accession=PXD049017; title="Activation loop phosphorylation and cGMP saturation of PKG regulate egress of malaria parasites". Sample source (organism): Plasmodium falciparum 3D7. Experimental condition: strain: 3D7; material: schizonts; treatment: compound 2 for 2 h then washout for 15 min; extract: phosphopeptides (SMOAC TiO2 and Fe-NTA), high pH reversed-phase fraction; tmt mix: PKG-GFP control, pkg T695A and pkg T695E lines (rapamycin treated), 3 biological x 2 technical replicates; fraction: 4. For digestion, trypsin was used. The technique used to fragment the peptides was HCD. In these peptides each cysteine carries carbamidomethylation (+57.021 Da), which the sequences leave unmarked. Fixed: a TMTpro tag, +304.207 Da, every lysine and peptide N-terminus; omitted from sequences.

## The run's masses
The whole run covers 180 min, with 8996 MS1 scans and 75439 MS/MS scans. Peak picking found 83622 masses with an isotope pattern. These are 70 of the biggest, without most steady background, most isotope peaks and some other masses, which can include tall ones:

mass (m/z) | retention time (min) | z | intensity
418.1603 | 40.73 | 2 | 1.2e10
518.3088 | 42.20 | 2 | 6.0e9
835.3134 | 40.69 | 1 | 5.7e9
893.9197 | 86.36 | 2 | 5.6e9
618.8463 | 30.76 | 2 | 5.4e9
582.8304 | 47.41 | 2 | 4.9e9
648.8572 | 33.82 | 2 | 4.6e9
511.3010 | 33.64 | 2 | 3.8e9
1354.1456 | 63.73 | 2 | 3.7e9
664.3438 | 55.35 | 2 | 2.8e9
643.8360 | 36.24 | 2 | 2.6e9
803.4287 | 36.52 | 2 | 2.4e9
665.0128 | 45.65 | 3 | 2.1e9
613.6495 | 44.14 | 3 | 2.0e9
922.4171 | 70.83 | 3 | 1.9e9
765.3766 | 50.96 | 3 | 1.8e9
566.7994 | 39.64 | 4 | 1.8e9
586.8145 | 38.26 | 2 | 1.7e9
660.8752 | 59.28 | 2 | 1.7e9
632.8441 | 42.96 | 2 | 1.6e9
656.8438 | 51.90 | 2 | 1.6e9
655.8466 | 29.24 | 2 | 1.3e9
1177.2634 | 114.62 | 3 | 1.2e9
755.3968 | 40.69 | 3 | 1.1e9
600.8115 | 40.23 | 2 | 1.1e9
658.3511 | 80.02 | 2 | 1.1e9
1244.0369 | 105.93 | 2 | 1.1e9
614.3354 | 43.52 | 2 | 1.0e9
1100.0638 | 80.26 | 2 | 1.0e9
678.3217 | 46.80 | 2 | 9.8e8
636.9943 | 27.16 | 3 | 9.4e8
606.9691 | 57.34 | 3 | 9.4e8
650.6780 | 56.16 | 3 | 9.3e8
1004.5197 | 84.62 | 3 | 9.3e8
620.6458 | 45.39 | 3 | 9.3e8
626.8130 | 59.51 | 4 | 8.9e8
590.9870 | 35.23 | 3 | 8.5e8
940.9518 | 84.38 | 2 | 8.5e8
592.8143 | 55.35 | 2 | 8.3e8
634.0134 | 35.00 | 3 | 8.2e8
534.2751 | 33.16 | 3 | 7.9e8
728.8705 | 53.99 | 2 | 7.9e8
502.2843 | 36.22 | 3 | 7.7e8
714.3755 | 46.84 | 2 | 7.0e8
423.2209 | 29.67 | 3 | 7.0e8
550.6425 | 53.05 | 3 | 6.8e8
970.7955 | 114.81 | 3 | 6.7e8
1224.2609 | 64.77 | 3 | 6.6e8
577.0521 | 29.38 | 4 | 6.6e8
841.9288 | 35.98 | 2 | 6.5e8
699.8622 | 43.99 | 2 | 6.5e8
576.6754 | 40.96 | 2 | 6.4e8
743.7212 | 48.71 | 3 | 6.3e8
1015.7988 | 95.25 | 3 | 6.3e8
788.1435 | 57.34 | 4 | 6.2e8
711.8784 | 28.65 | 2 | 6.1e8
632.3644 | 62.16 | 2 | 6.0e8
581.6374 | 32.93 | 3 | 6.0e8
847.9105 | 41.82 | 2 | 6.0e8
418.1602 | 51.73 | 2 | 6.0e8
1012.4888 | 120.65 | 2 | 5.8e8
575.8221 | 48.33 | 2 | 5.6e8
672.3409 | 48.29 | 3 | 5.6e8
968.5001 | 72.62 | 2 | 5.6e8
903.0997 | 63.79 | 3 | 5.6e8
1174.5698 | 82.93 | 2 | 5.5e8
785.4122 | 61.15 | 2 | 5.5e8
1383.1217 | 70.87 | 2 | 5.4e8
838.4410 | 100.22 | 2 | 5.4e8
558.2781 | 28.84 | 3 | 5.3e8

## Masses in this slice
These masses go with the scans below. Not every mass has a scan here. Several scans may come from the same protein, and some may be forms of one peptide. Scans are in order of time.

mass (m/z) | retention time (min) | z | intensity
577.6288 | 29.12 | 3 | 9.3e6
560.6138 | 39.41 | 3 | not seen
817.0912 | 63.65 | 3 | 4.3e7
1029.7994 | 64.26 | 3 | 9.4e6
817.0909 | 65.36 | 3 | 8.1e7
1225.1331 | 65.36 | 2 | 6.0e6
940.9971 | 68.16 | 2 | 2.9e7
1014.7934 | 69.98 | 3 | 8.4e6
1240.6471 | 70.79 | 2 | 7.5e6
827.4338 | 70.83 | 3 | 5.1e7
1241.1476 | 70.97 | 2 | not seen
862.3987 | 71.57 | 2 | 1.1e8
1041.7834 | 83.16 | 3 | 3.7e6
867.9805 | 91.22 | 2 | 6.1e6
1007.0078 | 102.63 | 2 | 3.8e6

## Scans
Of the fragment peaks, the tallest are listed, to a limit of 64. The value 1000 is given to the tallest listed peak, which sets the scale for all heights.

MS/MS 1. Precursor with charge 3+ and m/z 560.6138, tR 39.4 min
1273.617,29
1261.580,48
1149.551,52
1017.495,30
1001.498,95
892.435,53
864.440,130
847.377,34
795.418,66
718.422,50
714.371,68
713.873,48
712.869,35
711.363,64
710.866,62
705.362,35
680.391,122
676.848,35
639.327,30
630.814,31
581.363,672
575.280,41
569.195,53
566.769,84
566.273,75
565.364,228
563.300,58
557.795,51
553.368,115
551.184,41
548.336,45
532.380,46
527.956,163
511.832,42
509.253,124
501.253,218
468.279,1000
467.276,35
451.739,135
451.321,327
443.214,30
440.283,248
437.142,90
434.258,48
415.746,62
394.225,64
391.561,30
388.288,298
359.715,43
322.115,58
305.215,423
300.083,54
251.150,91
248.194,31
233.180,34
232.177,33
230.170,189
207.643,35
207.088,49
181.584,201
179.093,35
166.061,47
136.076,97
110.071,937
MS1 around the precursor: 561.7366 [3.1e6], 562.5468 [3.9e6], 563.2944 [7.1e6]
Peak labels: 451.321 y1 +K, 565.364 y2 +N, 680.391 y3 +D, 795.418 y4 +D, 468.279 b1 +Y, 581.363 b2 +I, 718.422 b3 +H, 359.715 b3^2, 443.214 b4^2 +S(ph), 548.336 y2-NH3, 864.440 y5-H3PO4, 1001.498 y6-H3PO4, 501.253 y6-H3PO4^2, 557.795 y7-H3PO4^2, 394.225 b4-H3PO4^2, 451.739 b5-H3PO4^2, 1017.495 b6-H3PO4, 509.253 b6-H3PO4^2, 566.273 b7-H3PO4^2, 440.283 a1, 553.368 a2, 527.956 precursor-H3PO4^3, 251.150 IH internal, 110.071 immonium H, 136.076 immonium Y, 305.215 whole tag
Call: YIHS(ph)DDNK (very strong, 99%)
Protein: Uncharacterized protein (PF3D7_0806700, A0A143ZVL6)

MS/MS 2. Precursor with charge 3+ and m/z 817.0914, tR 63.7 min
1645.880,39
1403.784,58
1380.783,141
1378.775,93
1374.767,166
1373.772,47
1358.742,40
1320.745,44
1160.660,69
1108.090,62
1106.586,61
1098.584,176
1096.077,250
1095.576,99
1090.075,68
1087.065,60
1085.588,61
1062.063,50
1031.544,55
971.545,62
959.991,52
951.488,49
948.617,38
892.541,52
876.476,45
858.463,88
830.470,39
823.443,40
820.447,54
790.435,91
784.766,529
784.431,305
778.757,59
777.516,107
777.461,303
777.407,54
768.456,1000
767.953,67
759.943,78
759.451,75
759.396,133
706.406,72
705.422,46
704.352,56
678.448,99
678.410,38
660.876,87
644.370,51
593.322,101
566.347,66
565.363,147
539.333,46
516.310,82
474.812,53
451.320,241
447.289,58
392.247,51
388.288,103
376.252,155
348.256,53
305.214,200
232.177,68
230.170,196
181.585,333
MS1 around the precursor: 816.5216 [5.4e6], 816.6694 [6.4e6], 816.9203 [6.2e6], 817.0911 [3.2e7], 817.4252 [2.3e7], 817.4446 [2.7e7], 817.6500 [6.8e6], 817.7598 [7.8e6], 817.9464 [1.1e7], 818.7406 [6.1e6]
Peak labels: 451.320 y1 +K, 566.347 y2 +D, 948.617 y5 +IIR, 474.812 y5^2, 539.333 y6^2 +E, 1320.745 y8 +NE, 660.876 y8^2, 392.247 b1 +S, 593.322 b3 +NS, 706.406 b4 +L, 820.447 b5 +N, 705.422 y3-NH3, 1403.784 y9-H3PO4, 1645.880 y11-H3PO4, 823.443 y11-H3PO4^2, 1031.544 b7-H3PO4, 678.410 a4, 784.431 precursor-H3PO4^3, 305.214 whole tag, 784.766 precursor-H3PO4^3+i
Call: SNSLNQT(ph)NEEIIRDK (very strong, 99%)
Protein: Inner membrane complex protein 1f, putative (PF3D7_1351700, A0A5K1K988)

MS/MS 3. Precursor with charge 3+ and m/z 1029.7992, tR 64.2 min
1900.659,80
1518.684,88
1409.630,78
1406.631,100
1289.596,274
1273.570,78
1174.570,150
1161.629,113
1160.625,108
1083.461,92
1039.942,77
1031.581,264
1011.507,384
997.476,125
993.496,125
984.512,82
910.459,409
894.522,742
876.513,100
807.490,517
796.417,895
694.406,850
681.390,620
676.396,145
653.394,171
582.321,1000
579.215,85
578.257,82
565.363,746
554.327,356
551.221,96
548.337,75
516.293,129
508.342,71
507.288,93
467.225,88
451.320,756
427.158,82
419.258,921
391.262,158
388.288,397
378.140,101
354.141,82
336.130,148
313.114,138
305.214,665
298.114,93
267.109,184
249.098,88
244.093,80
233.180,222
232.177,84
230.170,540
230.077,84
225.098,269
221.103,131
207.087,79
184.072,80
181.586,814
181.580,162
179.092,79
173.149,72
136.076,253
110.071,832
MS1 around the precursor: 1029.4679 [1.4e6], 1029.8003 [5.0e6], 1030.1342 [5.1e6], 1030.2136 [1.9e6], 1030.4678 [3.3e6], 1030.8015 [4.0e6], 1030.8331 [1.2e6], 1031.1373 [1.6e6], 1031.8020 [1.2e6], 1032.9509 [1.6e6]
Peak labels: 451.320 y1 +K, 565.363 y2 +N, 694.406 y3 +E, 807.490 y4 +I, 894.522 y5 +S, 1031.581 y6 +H, 516.293 y6^2, 1160.625 y7 +E, 419.258 b1 +N, 582.321 b2 +Y, 681.390 b3 +V, 796.417 b4 +D, 910.459 b5 +N, 1011.507 b6 +T, 1174.570 b7 +Y, 1289.596 b8 +D, 548.337 y2-NH3, 676.396 y3-H2O, 876.513 y5-H2O, 507.288 y6-H2O^2, 993.496 b6-H2O, 391.262 a1, 554.327 a2, 653.394 a3, 207.087 HS-H2O internal, 225.098 HS internal, 230.077 DN internal, 244.093 NE internal, 249.098 EH-H2O internal, 267.109 EH internal, 336.130 EHS-H2O internal, 354.141 EHS internal, 467.225 EHSI internal, 110.071 immonium H, 136.076 immonium Y, 305.214 whole tag, 1161.629 y7+i
Call: NYVDNTYDNNS(ph)NEEHSIENK (very strong, 99%)
Protein: Inner membrane complex protein 1f, putative (PF3D7_1351700, A0A5K1K988)

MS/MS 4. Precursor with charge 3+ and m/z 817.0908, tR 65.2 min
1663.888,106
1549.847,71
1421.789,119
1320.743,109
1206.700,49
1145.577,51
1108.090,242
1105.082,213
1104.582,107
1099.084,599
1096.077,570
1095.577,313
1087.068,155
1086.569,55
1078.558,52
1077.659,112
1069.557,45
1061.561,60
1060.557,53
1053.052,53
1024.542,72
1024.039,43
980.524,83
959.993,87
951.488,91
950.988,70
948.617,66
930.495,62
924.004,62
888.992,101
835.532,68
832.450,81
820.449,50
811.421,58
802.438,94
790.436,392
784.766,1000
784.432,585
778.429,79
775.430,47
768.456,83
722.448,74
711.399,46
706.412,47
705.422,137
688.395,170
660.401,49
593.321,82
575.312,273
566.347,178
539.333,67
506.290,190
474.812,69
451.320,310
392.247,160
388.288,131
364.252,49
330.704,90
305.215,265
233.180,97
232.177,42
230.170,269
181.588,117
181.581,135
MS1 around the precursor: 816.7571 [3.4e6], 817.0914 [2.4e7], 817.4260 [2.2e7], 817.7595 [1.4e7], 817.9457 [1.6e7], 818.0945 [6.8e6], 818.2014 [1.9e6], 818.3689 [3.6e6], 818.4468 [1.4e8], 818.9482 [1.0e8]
Same precursor as scan 2. A modification may sit on another residue here, which would move the fragments between the two sites. The peaks in common include that scan's b1, y1, y2, y5, y5^2, y6^2 and y8.
Peak labels: 451.320 y1 +K, 566.347 y2 +D, 722.448 y3 +R, 835.532 y4 +I, 948.617 y5 +I, 474.812 y5^2, 1077.659 y6 +E, 539.333 y6^2, 1206.700 y7 +E, 1320.743 y8 +N, 1421.789 y9 +T, 711.399 y9^2, 1549.847 y10 +Q, 775.430 y10^2, 1663.888 y11 +N, 832.450 y11^2, 888.992 y12^2 +L, 392.247 b1 +S, 506.290 b2 +N, 705.422 y3-NH3, 980.524 y14-H3PO4^2, 575.312 b3-H3PO4, 688.395 b4-H3PO4, 802.438 b5-H3PO4, 930.495 b6-H3PO4, 1145.577 b8-H3PO4, 950.988 b14-H3PO4^2, 364.252 a1, 784.432 precursor-H3PO4^3, 811.421 precursor-NH3^3, 305.215 whole tag, 784.766 precursor-H3PO4^3+i, 951.488 b14-H3PO4^2+i
Call: SNS(ph)LNQTNEEIIRDK (very strong, 99%)
Protein: Inner membrane complex protein 1f, putative (PF3D7_1351700, A0A5K1K988)

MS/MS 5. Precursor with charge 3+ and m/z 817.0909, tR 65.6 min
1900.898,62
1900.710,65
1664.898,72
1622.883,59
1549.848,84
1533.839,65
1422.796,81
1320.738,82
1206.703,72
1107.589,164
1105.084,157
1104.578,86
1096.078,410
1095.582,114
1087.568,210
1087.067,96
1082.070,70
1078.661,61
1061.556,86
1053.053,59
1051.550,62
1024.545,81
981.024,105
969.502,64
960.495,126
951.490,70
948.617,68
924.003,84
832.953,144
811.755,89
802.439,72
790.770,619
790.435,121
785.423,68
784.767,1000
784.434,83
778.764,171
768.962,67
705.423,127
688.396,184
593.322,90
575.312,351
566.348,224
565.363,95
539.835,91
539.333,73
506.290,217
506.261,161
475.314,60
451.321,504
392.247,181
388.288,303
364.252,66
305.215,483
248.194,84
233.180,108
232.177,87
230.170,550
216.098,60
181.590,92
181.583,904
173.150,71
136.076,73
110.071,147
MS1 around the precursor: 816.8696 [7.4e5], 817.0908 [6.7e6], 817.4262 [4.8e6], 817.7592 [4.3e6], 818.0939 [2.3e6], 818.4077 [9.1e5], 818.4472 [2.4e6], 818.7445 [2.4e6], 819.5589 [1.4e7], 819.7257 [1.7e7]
Same precursor as scan 4 and at about the same time. Shared peaks include scan 4's b2, y1, y2, y5, y6^2, y7, y8 and y10.
Peak labels: 451.321 y1 +K, 566.348 y2 +D, 948.617 y5 +IIR, 539.333 y6^2 +E, 1206.703 y7 +E, 1320.738 y8 +N, 1549.848 y10 +QT, 392.247 b1 +S, 506.290 b2 +N, 705.423 y3-NH3, 575.312 b3-H3PO4, 688.396 b4-H3PO4, 802.439 b5-H3PO4, 364.252 a1, 784.434 precursor-H3PO4^3, 305.215 whole tag, 539.835 y6^2+i
Call: SNS(ph)LNQTNEEIIRDK (strong, 90%) / SNSLNQT(ph)NEEIIRDK (very weak, 5%)
The peaks do not settle the modification site.
Protein: Inner membrane complex protein 1f, putative (PF3D7_1351700, A0A5K1K988)

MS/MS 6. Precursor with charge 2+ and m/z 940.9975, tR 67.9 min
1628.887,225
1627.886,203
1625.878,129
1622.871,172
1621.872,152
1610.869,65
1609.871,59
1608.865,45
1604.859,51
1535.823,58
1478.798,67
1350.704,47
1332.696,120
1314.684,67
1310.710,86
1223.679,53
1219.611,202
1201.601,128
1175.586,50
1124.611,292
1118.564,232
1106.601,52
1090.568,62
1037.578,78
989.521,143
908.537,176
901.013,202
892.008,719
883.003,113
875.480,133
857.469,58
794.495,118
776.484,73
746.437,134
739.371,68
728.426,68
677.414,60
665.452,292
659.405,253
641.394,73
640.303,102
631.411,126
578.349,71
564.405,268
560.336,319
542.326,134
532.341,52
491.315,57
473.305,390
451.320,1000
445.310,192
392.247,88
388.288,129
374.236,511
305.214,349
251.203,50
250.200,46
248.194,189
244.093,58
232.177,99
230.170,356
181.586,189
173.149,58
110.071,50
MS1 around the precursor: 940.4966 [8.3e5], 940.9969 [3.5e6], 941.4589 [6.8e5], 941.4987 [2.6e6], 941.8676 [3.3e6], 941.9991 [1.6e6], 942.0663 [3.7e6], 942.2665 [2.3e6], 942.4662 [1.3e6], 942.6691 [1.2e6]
Peak labels: 451.320 y1 +K, 564.405 y2 +I, 665.452 y3 +T, 794.495 y4 +E, 908.537 y5 +N, 1037.578 y6 +E, 1124.611 y7 +S, 1223.679 y8 +V, 1310.710 y9 +S, 776.484 y4-H2O, 1106.601 y7-H2O, 473.305 b2-H3PO4, 560.336 b3-H3PO4, 640.303 b3-H2O, 659.405 b4-H3PO4, 739.371 b4-H2O, 746.437 b5-H3PO4, 875.480 b6-H3PO4, 989.521 b7-H3PO4, 1118.564 b8-H3PO4, 1219.611 b9-H3PO4, 1332.696 b10-H3PO4, 892.008 precursor-H3PO4^2, 244.093 EN internal, 305.214 whole tag
Call: S(ph)VSVSENETIK (strong, 95%)
Protein: Inner membrane complex protein 1f, putative (PF3D7_1351700, A0A5K1K988)

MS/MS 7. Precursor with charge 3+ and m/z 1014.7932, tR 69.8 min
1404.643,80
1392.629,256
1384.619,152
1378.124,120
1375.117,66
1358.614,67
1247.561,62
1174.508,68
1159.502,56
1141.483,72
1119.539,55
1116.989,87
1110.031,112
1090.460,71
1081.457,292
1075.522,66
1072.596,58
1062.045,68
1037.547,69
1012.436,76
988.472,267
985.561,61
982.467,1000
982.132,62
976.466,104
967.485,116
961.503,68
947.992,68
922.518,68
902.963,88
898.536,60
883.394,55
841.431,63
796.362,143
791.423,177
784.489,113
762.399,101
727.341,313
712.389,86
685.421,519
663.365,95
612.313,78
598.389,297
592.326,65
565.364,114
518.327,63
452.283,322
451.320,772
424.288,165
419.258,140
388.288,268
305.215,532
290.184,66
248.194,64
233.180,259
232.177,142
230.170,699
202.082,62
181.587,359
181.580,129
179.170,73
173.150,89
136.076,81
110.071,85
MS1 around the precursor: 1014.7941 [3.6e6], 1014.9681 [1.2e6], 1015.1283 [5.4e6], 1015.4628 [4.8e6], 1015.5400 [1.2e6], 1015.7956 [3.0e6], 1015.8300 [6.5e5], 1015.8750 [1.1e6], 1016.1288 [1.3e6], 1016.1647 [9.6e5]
Peak labels: 451.320 y1 +K, 598.389 y2 +F, 685.421 y3 +S, 784.489 y4 +V, 898.536 y5 +N, 985.561 y6 +S, 1072.596 y7 +S, 452.283 b1 +F, 612.313 b2 +C, 727.341 b3 +D, 796.362 b4-H3PO4, 883.394 b5-H3PO4, 1012.436 b6-H3PO4, 1141.483 b7-H3PO4, 424.288 a1, 982.132 precursor-H3PO4^3, 305.215 whole tag
Call: FCDS(ph)SEEREGSSNTSSNVSFK (weak, 50%) / FCDSS(ph)EEREGSSNTSSNVSFK (very weak, 20%) / FCDSSEEREGSS(ph)NTSSNVSFK (very weak, 10%) / FCDSSEEREGS(ph)SNTSSNVSFK (very weak, 10%)
The peaks do not settle the modification site.
Protein: Inner membrane complex protein 1f, putative (PF3D7_1351700, A0A5K1K988)

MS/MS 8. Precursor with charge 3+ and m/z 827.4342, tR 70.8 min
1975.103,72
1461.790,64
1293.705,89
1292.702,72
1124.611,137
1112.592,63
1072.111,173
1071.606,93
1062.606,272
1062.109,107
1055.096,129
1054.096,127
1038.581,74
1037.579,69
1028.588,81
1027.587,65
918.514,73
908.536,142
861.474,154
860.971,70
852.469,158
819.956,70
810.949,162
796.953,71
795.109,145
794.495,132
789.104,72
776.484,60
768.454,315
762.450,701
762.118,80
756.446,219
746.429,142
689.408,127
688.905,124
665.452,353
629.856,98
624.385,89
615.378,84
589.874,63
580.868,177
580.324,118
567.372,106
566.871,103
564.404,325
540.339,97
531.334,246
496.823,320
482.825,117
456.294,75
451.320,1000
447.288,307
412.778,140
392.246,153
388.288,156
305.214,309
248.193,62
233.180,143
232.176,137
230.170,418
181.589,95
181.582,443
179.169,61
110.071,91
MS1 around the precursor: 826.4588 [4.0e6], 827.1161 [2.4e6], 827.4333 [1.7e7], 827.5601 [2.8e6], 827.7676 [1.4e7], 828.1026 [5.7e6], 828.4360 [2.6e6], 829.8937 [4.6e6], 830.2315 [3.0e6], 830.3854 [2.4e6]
Relative to scan 6, this peptide measures about 599.30 Da heavier. The peaks in common include scan 6's y1, y2, y3, y4, y5, y6 and y7.
Peak labels: 451.320 y1 +K, 564.404 y2 +I, 665.452 y3 +T, 794.495 y4 +E, 908.536 y5 +N, 1037.579 y6 +E, 1124.611 y7 +S, 392.246 b1 +S, 412.778 b2^2 +K, 776.484 y4-H2O, 1292.702 y9-H3PO4, 447.288 b3-H3PO4^2, 496.823 b4-H3PO4^2, 580.324 b5-H3PO4^2, 629.856 b6-H3PO4^2, 305.214 whole tag, 1038.581 y6+i, 1293.705 y9-H3PO4+i
Call: SKS(ph)VS(ph)VSENETIK (strong, 95%)
Protein: Inner membrane complex protein 1f, putative (PF3D7_1351700, A0A5K1K988)

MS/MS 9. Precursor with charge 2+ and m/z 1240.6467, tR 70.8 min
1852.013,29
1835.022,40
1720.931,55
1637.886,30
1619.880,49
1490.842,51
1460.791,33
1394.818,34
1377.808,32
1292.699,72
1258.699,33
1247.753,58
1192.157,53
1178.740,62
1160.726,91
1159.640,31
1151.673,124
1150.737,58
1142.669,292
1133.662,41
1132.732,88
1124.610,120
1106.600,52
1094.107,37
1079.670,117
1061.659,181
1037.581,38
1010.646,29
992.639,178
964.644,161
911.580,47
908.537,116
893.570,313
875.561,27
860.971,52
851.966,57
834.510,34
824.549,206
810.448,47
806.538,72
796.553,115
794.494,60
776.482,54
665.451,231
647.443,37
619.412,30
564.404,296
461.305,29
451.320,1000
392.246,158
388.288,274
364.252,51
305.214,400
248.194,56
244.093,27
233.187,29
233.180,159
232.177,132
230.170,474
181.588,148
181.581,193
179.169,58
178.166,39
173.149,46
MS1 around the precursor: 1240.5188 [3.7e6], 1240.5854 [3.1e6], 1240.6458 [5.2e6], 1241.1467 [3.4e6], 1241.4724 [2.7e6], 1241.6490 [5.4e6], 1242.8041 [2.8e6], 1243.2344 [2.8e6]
The same neutral mass as scan 8, in a different charge state and at about the same time. A modification may sit on another residue here, which would move the fragments between the two sites. Recurring here: scan 8's b1, y1, y2, y3, y4, y5 and y6.
Peak labels: 451.320 y1 +K, 564.404 y2 +I, 665.451 y3 +T, 794.494 y4 +E, 908.537 y5 +N, 1037.581 y6 +E, 392.246 b1 +S, 824.549 b2 +K, 911.580 b3 +S, 1010.646 b4 +V, 647.443 y3-H2O, 776.482 y4-H2O, 1106.600 y7-H3PO4, 806.538 b2-H2O, 893.570 b3-H2O, 992.639 b4-H2O, 1079.670 b5-H3PO4, 1159.640 b5-H2O, 1178.740 b6-H3PO4, 1258.699 b6-H2O, 364.252 a1, 796.553 a2, 244.093 EN internal, 619.412 KSV internal, 305.214 whole tag
Call: SKSVS(ph)VS(ph)ENETIK (weak, 60%) / SKS(ph)VSVS(ph)ENETIK (very weak, 35%)
The peaks do not settle the modification site.
Protein: Inner membrane complex protein 1f, putative (PF3D7_1351700, A0A5K1K988)

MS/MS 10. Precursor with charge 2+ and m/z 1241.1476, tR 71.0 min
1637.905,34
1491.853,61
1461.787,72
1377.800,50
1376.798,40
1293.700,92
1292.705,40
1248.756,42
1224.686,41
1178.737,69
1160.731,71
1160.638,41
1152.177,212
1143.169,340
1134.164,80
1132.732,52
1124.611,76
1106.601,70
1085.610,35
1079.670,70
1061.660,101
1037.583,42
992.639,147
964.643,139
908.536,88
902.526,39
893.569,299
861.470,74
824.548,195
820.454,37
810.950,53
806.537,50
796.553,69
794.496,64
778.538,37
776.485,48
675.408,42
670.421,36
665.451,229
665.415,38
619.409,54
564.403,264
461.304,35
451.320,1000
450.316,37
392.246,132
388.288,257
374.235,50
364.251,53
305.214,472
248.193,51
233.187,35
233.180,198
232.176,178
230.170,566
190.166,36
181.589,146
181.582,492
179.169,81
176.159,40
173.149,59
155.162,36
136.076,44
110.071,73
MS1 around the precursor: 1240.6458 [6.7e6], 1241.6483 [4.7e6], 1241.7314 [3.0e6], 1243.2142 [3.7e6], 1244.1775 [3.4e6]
Peak labels: 451.320 y1 +K, 564.403 y2 +I, 665.451 y3 +T, 794.496 y4 +E, 908.536 y5 +N, 1037.583 y6 +E, 392.246 b1 +S, 824.548 b2 +K, 776.485 y4-H2O, 1106.601 y7-H3PO4, 1292.705 y9-H3PO4, 806.537 b2-H2O, 893.569 b3-H3PO4, 992.639 b4-H3PO4, 1079.670 b5-H3PO4, 1178.737 b6-H3PO4, 364.251 a1, 796.553 a2, 305.214 whole tag, 1293.700 y9-H3PO4+i
Call: SKS(ph)VSVS(ph)ENETIK at M+1 (strong, 90%)
Protein: Inner membrane complex protein 1f, putative (PF3D7_1351700, A0A5K1K988)

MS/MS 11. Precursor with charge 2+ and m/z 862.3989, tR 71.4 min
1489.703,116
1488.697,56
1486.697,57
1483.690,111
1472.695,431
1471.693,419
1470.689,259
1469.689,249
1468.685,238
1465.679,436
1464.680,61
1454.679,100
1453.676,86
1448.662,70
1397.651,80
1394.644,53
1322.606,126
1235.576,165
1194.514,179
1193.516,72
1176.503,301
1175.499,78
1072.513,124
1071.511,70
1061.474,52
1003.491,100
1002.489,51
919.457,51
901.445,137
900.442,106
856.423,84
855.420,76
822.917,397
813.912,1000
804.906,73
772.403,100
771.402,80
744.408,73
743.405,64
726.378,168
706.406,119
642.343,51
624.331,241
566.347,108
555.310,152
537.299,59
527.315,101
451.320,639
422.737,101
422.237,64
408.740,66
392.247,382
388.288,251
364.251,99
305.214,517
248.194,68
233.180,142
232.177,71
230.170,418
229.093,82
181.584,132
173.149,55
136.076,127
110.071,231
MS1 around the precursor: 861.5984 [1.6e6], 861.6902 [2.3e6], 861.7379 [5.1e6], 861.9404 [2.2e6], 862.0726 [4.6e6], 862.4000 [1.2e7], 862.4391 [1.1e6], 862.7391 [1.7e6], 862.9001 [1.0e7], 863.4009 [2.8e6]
Peak labels: 451.320 y1 +K, 566.347 y2 +D, 726.378 y3 +C, 855.420 y4 +E, 1002.489 y5 +F, 392.247 b1 +S, 555.310 b2 +Y, 1071.511 y6-H3PO4, 537.299 b2-H2O, 624.331 b3-H3PO4, 771.402 b4-H3PO4, 900.442 b5-H3PO4, 1175.499 b7-H3PO4, 364.251 a1, 527.315 a2, 136.076 immonium Y, 305.214 whole tag
Call: SYS(ph)FECDK (very strong, 99%)
Protein: Inner membrane complex protein 1f, putative (PF3D7_1351700, A0A5K1K988)

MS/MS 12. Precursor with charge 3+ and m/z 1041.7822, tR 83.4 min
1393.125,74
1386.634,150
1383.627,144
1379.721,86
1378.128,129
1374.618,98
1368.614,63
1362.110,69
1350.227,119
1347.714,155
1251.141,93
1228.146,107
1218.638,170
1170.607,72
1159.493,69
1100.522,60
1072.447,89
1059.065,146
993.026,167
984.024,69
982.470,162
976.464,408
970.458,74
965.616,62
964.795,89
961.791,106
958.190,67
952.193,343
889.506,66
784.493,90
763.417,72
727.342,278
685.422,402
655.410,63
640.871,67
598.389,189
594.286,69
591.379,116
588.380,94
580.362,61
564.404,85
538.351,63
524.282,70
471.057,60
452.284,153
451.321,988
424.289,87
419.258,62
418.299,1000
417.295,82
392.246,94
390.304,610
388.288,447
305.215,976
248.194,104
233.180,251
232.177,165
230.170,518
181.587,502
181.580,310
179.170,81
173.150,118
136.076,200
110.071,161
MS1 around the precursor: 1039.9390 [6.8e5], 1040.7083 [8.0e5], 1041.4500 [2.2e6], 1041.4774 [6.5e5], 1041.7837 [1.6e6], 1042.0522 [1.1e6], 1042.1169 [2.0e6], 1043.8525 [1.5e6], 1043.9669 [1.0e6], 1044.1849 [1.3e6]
Peak labels: 451.321 y1 +K, 598.389 y2 +F, 685.422 y3 +S, 784.493 y4 +V, 452.284 b1 +F, 727.342 b3 +CD, 1159.493 b7, 424.289 a1, 305.215 whole tag
Call: FCDSSEEREGSSNTS(ph)S(ph)NVSFK at M+1 (very weak, 10%) / FCDSSEEREGSS(ph)NTS(ph)SNVSFK at M+1 (very weak, 10%) / FCDSSEEREGS(ph)SNTS(ph)SNVSFK at M+1 (very weak, 5%) / FCDSSEEREGSS(ph)NTSS(ph)NVSFK at M+1 (very weak, 5%)
The peaks do not settle the modification site.
Protein: Inner membrane complex protein 1f, putative (PF3D7_1351700, A0A5K1K988), if the peptide is right

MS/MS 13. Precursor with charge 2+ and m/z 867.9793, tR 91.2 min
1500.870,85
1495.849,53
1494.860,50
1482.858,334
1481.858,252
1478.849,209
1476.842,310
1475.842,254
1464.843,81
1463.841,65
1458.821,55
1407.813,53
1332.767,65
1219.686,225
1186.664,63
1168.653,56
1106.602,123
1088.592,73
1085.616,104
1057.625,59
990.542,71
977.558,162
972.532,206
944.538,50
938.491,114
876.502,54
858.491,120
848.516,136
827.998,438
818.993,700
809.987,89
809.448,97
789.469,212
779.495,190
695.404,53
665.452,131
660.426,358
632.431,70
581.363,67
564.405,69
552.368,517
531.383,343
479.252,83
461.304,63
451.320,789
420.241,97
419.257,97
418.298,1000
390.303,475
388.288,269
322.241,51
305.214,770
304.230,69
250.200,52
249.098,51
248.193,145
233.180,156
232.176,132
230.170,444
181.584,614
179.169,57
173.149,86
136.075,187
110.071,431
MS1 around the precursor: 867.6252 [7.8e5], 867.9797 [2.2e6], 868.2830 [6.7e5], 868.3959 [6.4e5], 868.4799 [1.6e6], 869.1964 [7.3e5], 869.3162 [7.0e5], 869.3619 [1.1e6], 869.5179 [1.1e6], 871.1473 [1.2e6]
Peak labels: 451.320 y1 +K, 552.368 y2 +T, 665.452 y3 +I, 779.495 y4 +N, 418.298 b1 +I, 531.383 b2 +L, 660.426 b3 +E, 789.469 b4 +E, 848.516 y5-H3PO4, 977.558 y6-H3PO4, 1106.602 y7-H3PO4, 1219.686 y8-H3PO4, 858.491 b5-H3PO4, 972.532 b6-H3PO4, 1085.616 b7-H3PO4, 1186.664 b8-H3PO4, 390.303 a1, 632.431 a3, 818.993 precursor-H3PO4^2, 305.214 whole tag
Call: ILEES(ph)NITK (very strong, 99%)
Protein: Inner membrane complex protein 1f, putative (PF3D7_1351700, A0A5K1K988)

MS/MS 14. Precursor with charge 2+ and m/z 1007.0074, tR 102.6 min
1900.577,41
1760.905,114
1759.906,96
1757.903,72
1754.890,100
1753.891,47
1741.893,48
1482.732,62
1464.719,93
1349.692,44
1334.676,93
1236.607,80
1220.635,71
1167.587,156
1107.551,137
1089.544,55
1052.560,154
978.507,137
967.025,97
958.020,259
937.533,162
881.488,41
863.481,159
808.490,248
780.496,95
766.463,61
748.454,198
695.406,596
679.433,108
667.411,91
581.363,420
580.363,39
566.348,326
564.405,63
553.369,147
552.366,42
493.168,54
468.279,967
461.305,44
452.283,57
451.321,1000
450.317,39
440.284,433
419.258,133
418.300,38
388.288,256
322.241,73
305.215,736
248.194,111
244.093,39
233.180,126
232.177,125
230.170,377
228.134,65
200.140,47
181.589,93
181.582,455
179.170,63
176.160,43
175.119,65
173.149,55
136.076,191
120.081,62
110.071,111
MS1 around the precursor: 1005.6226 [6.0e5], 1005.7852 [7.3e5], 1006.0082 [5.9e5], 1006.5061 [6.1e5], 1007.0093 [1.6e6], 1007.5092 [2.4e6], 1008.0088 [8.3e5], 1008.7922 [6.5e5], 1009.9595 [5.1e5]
Peak labels: 451.321 y1 +K, 566.348 y2 +D, 679.433 y3 +I, 468.279 b1 +Y, 581.363 b2 +I, 695.406 b3 +N, 808.490 b4 +I, 937.533 b5 +E, 1052.560 b6 +D, 1167.587 b7 +D, 748.454 y4-H3PO4, 863.481 y5-H3PO4, 978.507 y6-H3PO4, 1107.551 y7-H3PO4, 1220.635 y8-H3PO4, 1334.676 y9-H3PO4, 1236.607 b8-H3PO4, 1349.692 b9-H3PO4, 1464.719 b10-H3PO4, 440.284 a1, 553.369 a2, 667.411 a3, 780.496 a4, 958.020 precursor-H3PO4^2, 200.140 IN-CO internal, 228.134 IN internal, 136.076 immonium Y, 305.215 whole tag
Call: YINIEDDS(ph)IDK (very strong, 99%)
Protein: Uncharacterized protein (PF3D7_0806700, A0A143ZVL6)

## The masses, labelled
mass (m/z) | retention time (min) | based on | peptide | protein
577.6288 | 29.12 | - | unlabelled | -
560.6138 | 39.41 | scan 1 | YIHS(ph)DDNK | Uncharacterized protein (A0A143ZVL6)
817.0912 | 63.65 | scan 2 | SNSLNQT(ph)NEEIIRDK | Inner membrane complex protein 1f, putative (A0A5K1K988)
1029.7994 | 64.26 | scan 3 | NYVDNTYDNNS(ph)NEEHSIENK | Inner membrane complex protein 1f, putative (A0A5K1K988)
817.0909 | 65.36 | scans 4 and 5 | SNS(ph)LNQTNEEIIRDK | Inner membrane complex protein 1f, putative (A0A5K1K988)
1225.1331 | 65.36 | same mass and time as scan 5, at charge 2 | SNS(ph)LNQTNEEIIRDK (site uncertain) | Inner membrane complex protein 1f, putative (A0A5K1K988)
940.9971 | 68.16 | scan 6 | S(ph)VSVSENETIK | Inner membrane complex protein 1f, putative (A0A5K1K988)
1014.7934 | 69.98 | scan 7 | FCDS(ph)SEEREGSSNTSSNVSFK (site uncertain) | Inner membrane complex protein 1f, putative (A0A5K1K988)
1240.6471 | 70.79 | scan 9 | SKSVS(ph)VS(ph)ENETIK (site uncertain) | Inner membrane complex protein 1f, putative (A0A5K1K988)
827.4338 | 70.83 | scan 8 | SKS(ph)VS(ph)VSENETIK | Inner membrane complex protein 1f, putative (A0A5K1K988)
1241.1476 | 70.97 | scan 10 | SKS(ph)VSVS(ph)ENETIK at M+1 | Inner membrane complex protein 1f, putative (A0A5K1K988)
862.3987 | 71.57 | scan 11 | SYS(ph)FECDK | Inner membrane complex protein 1f, putative (A0A5K1K988)
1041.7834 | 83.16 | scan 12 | FCDSSEEREGSSNTS(ph)S(ph)NVSFK at M+1 (only a guess) | Inner membrane complex protein 1f, putative (A0A5K1K988), if the peptide is right
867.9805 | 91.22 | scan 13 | ILEES(ph)NITK | Inner membrane complex protein 1f, putative (A0A5K1K988)
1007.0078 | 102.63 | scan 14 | YINIEDDS(ph)IDK | Uncharacterized protein (A0A143ZVL6)

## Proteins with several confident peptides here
- Scans 1 and 14: 2 peptides of Uncharacterized protein (PF3D7_0806700, A0A143ZVL6). These scans cover residues 53-60 and 1863-1873 of its 2572 residues.
- Scans 2, 3, 4, 5, 6, 7, 8, 9, 10, 11 and 13: 7 peptides of Inner membrane complex protein 1f, putative (PF3D7_1351700, A0A5K1K988). These scans cover residues 35-64, 71-78, 100-114, 514-533 and 538-550 of its 1318 residues. Scan 12 may belong here too.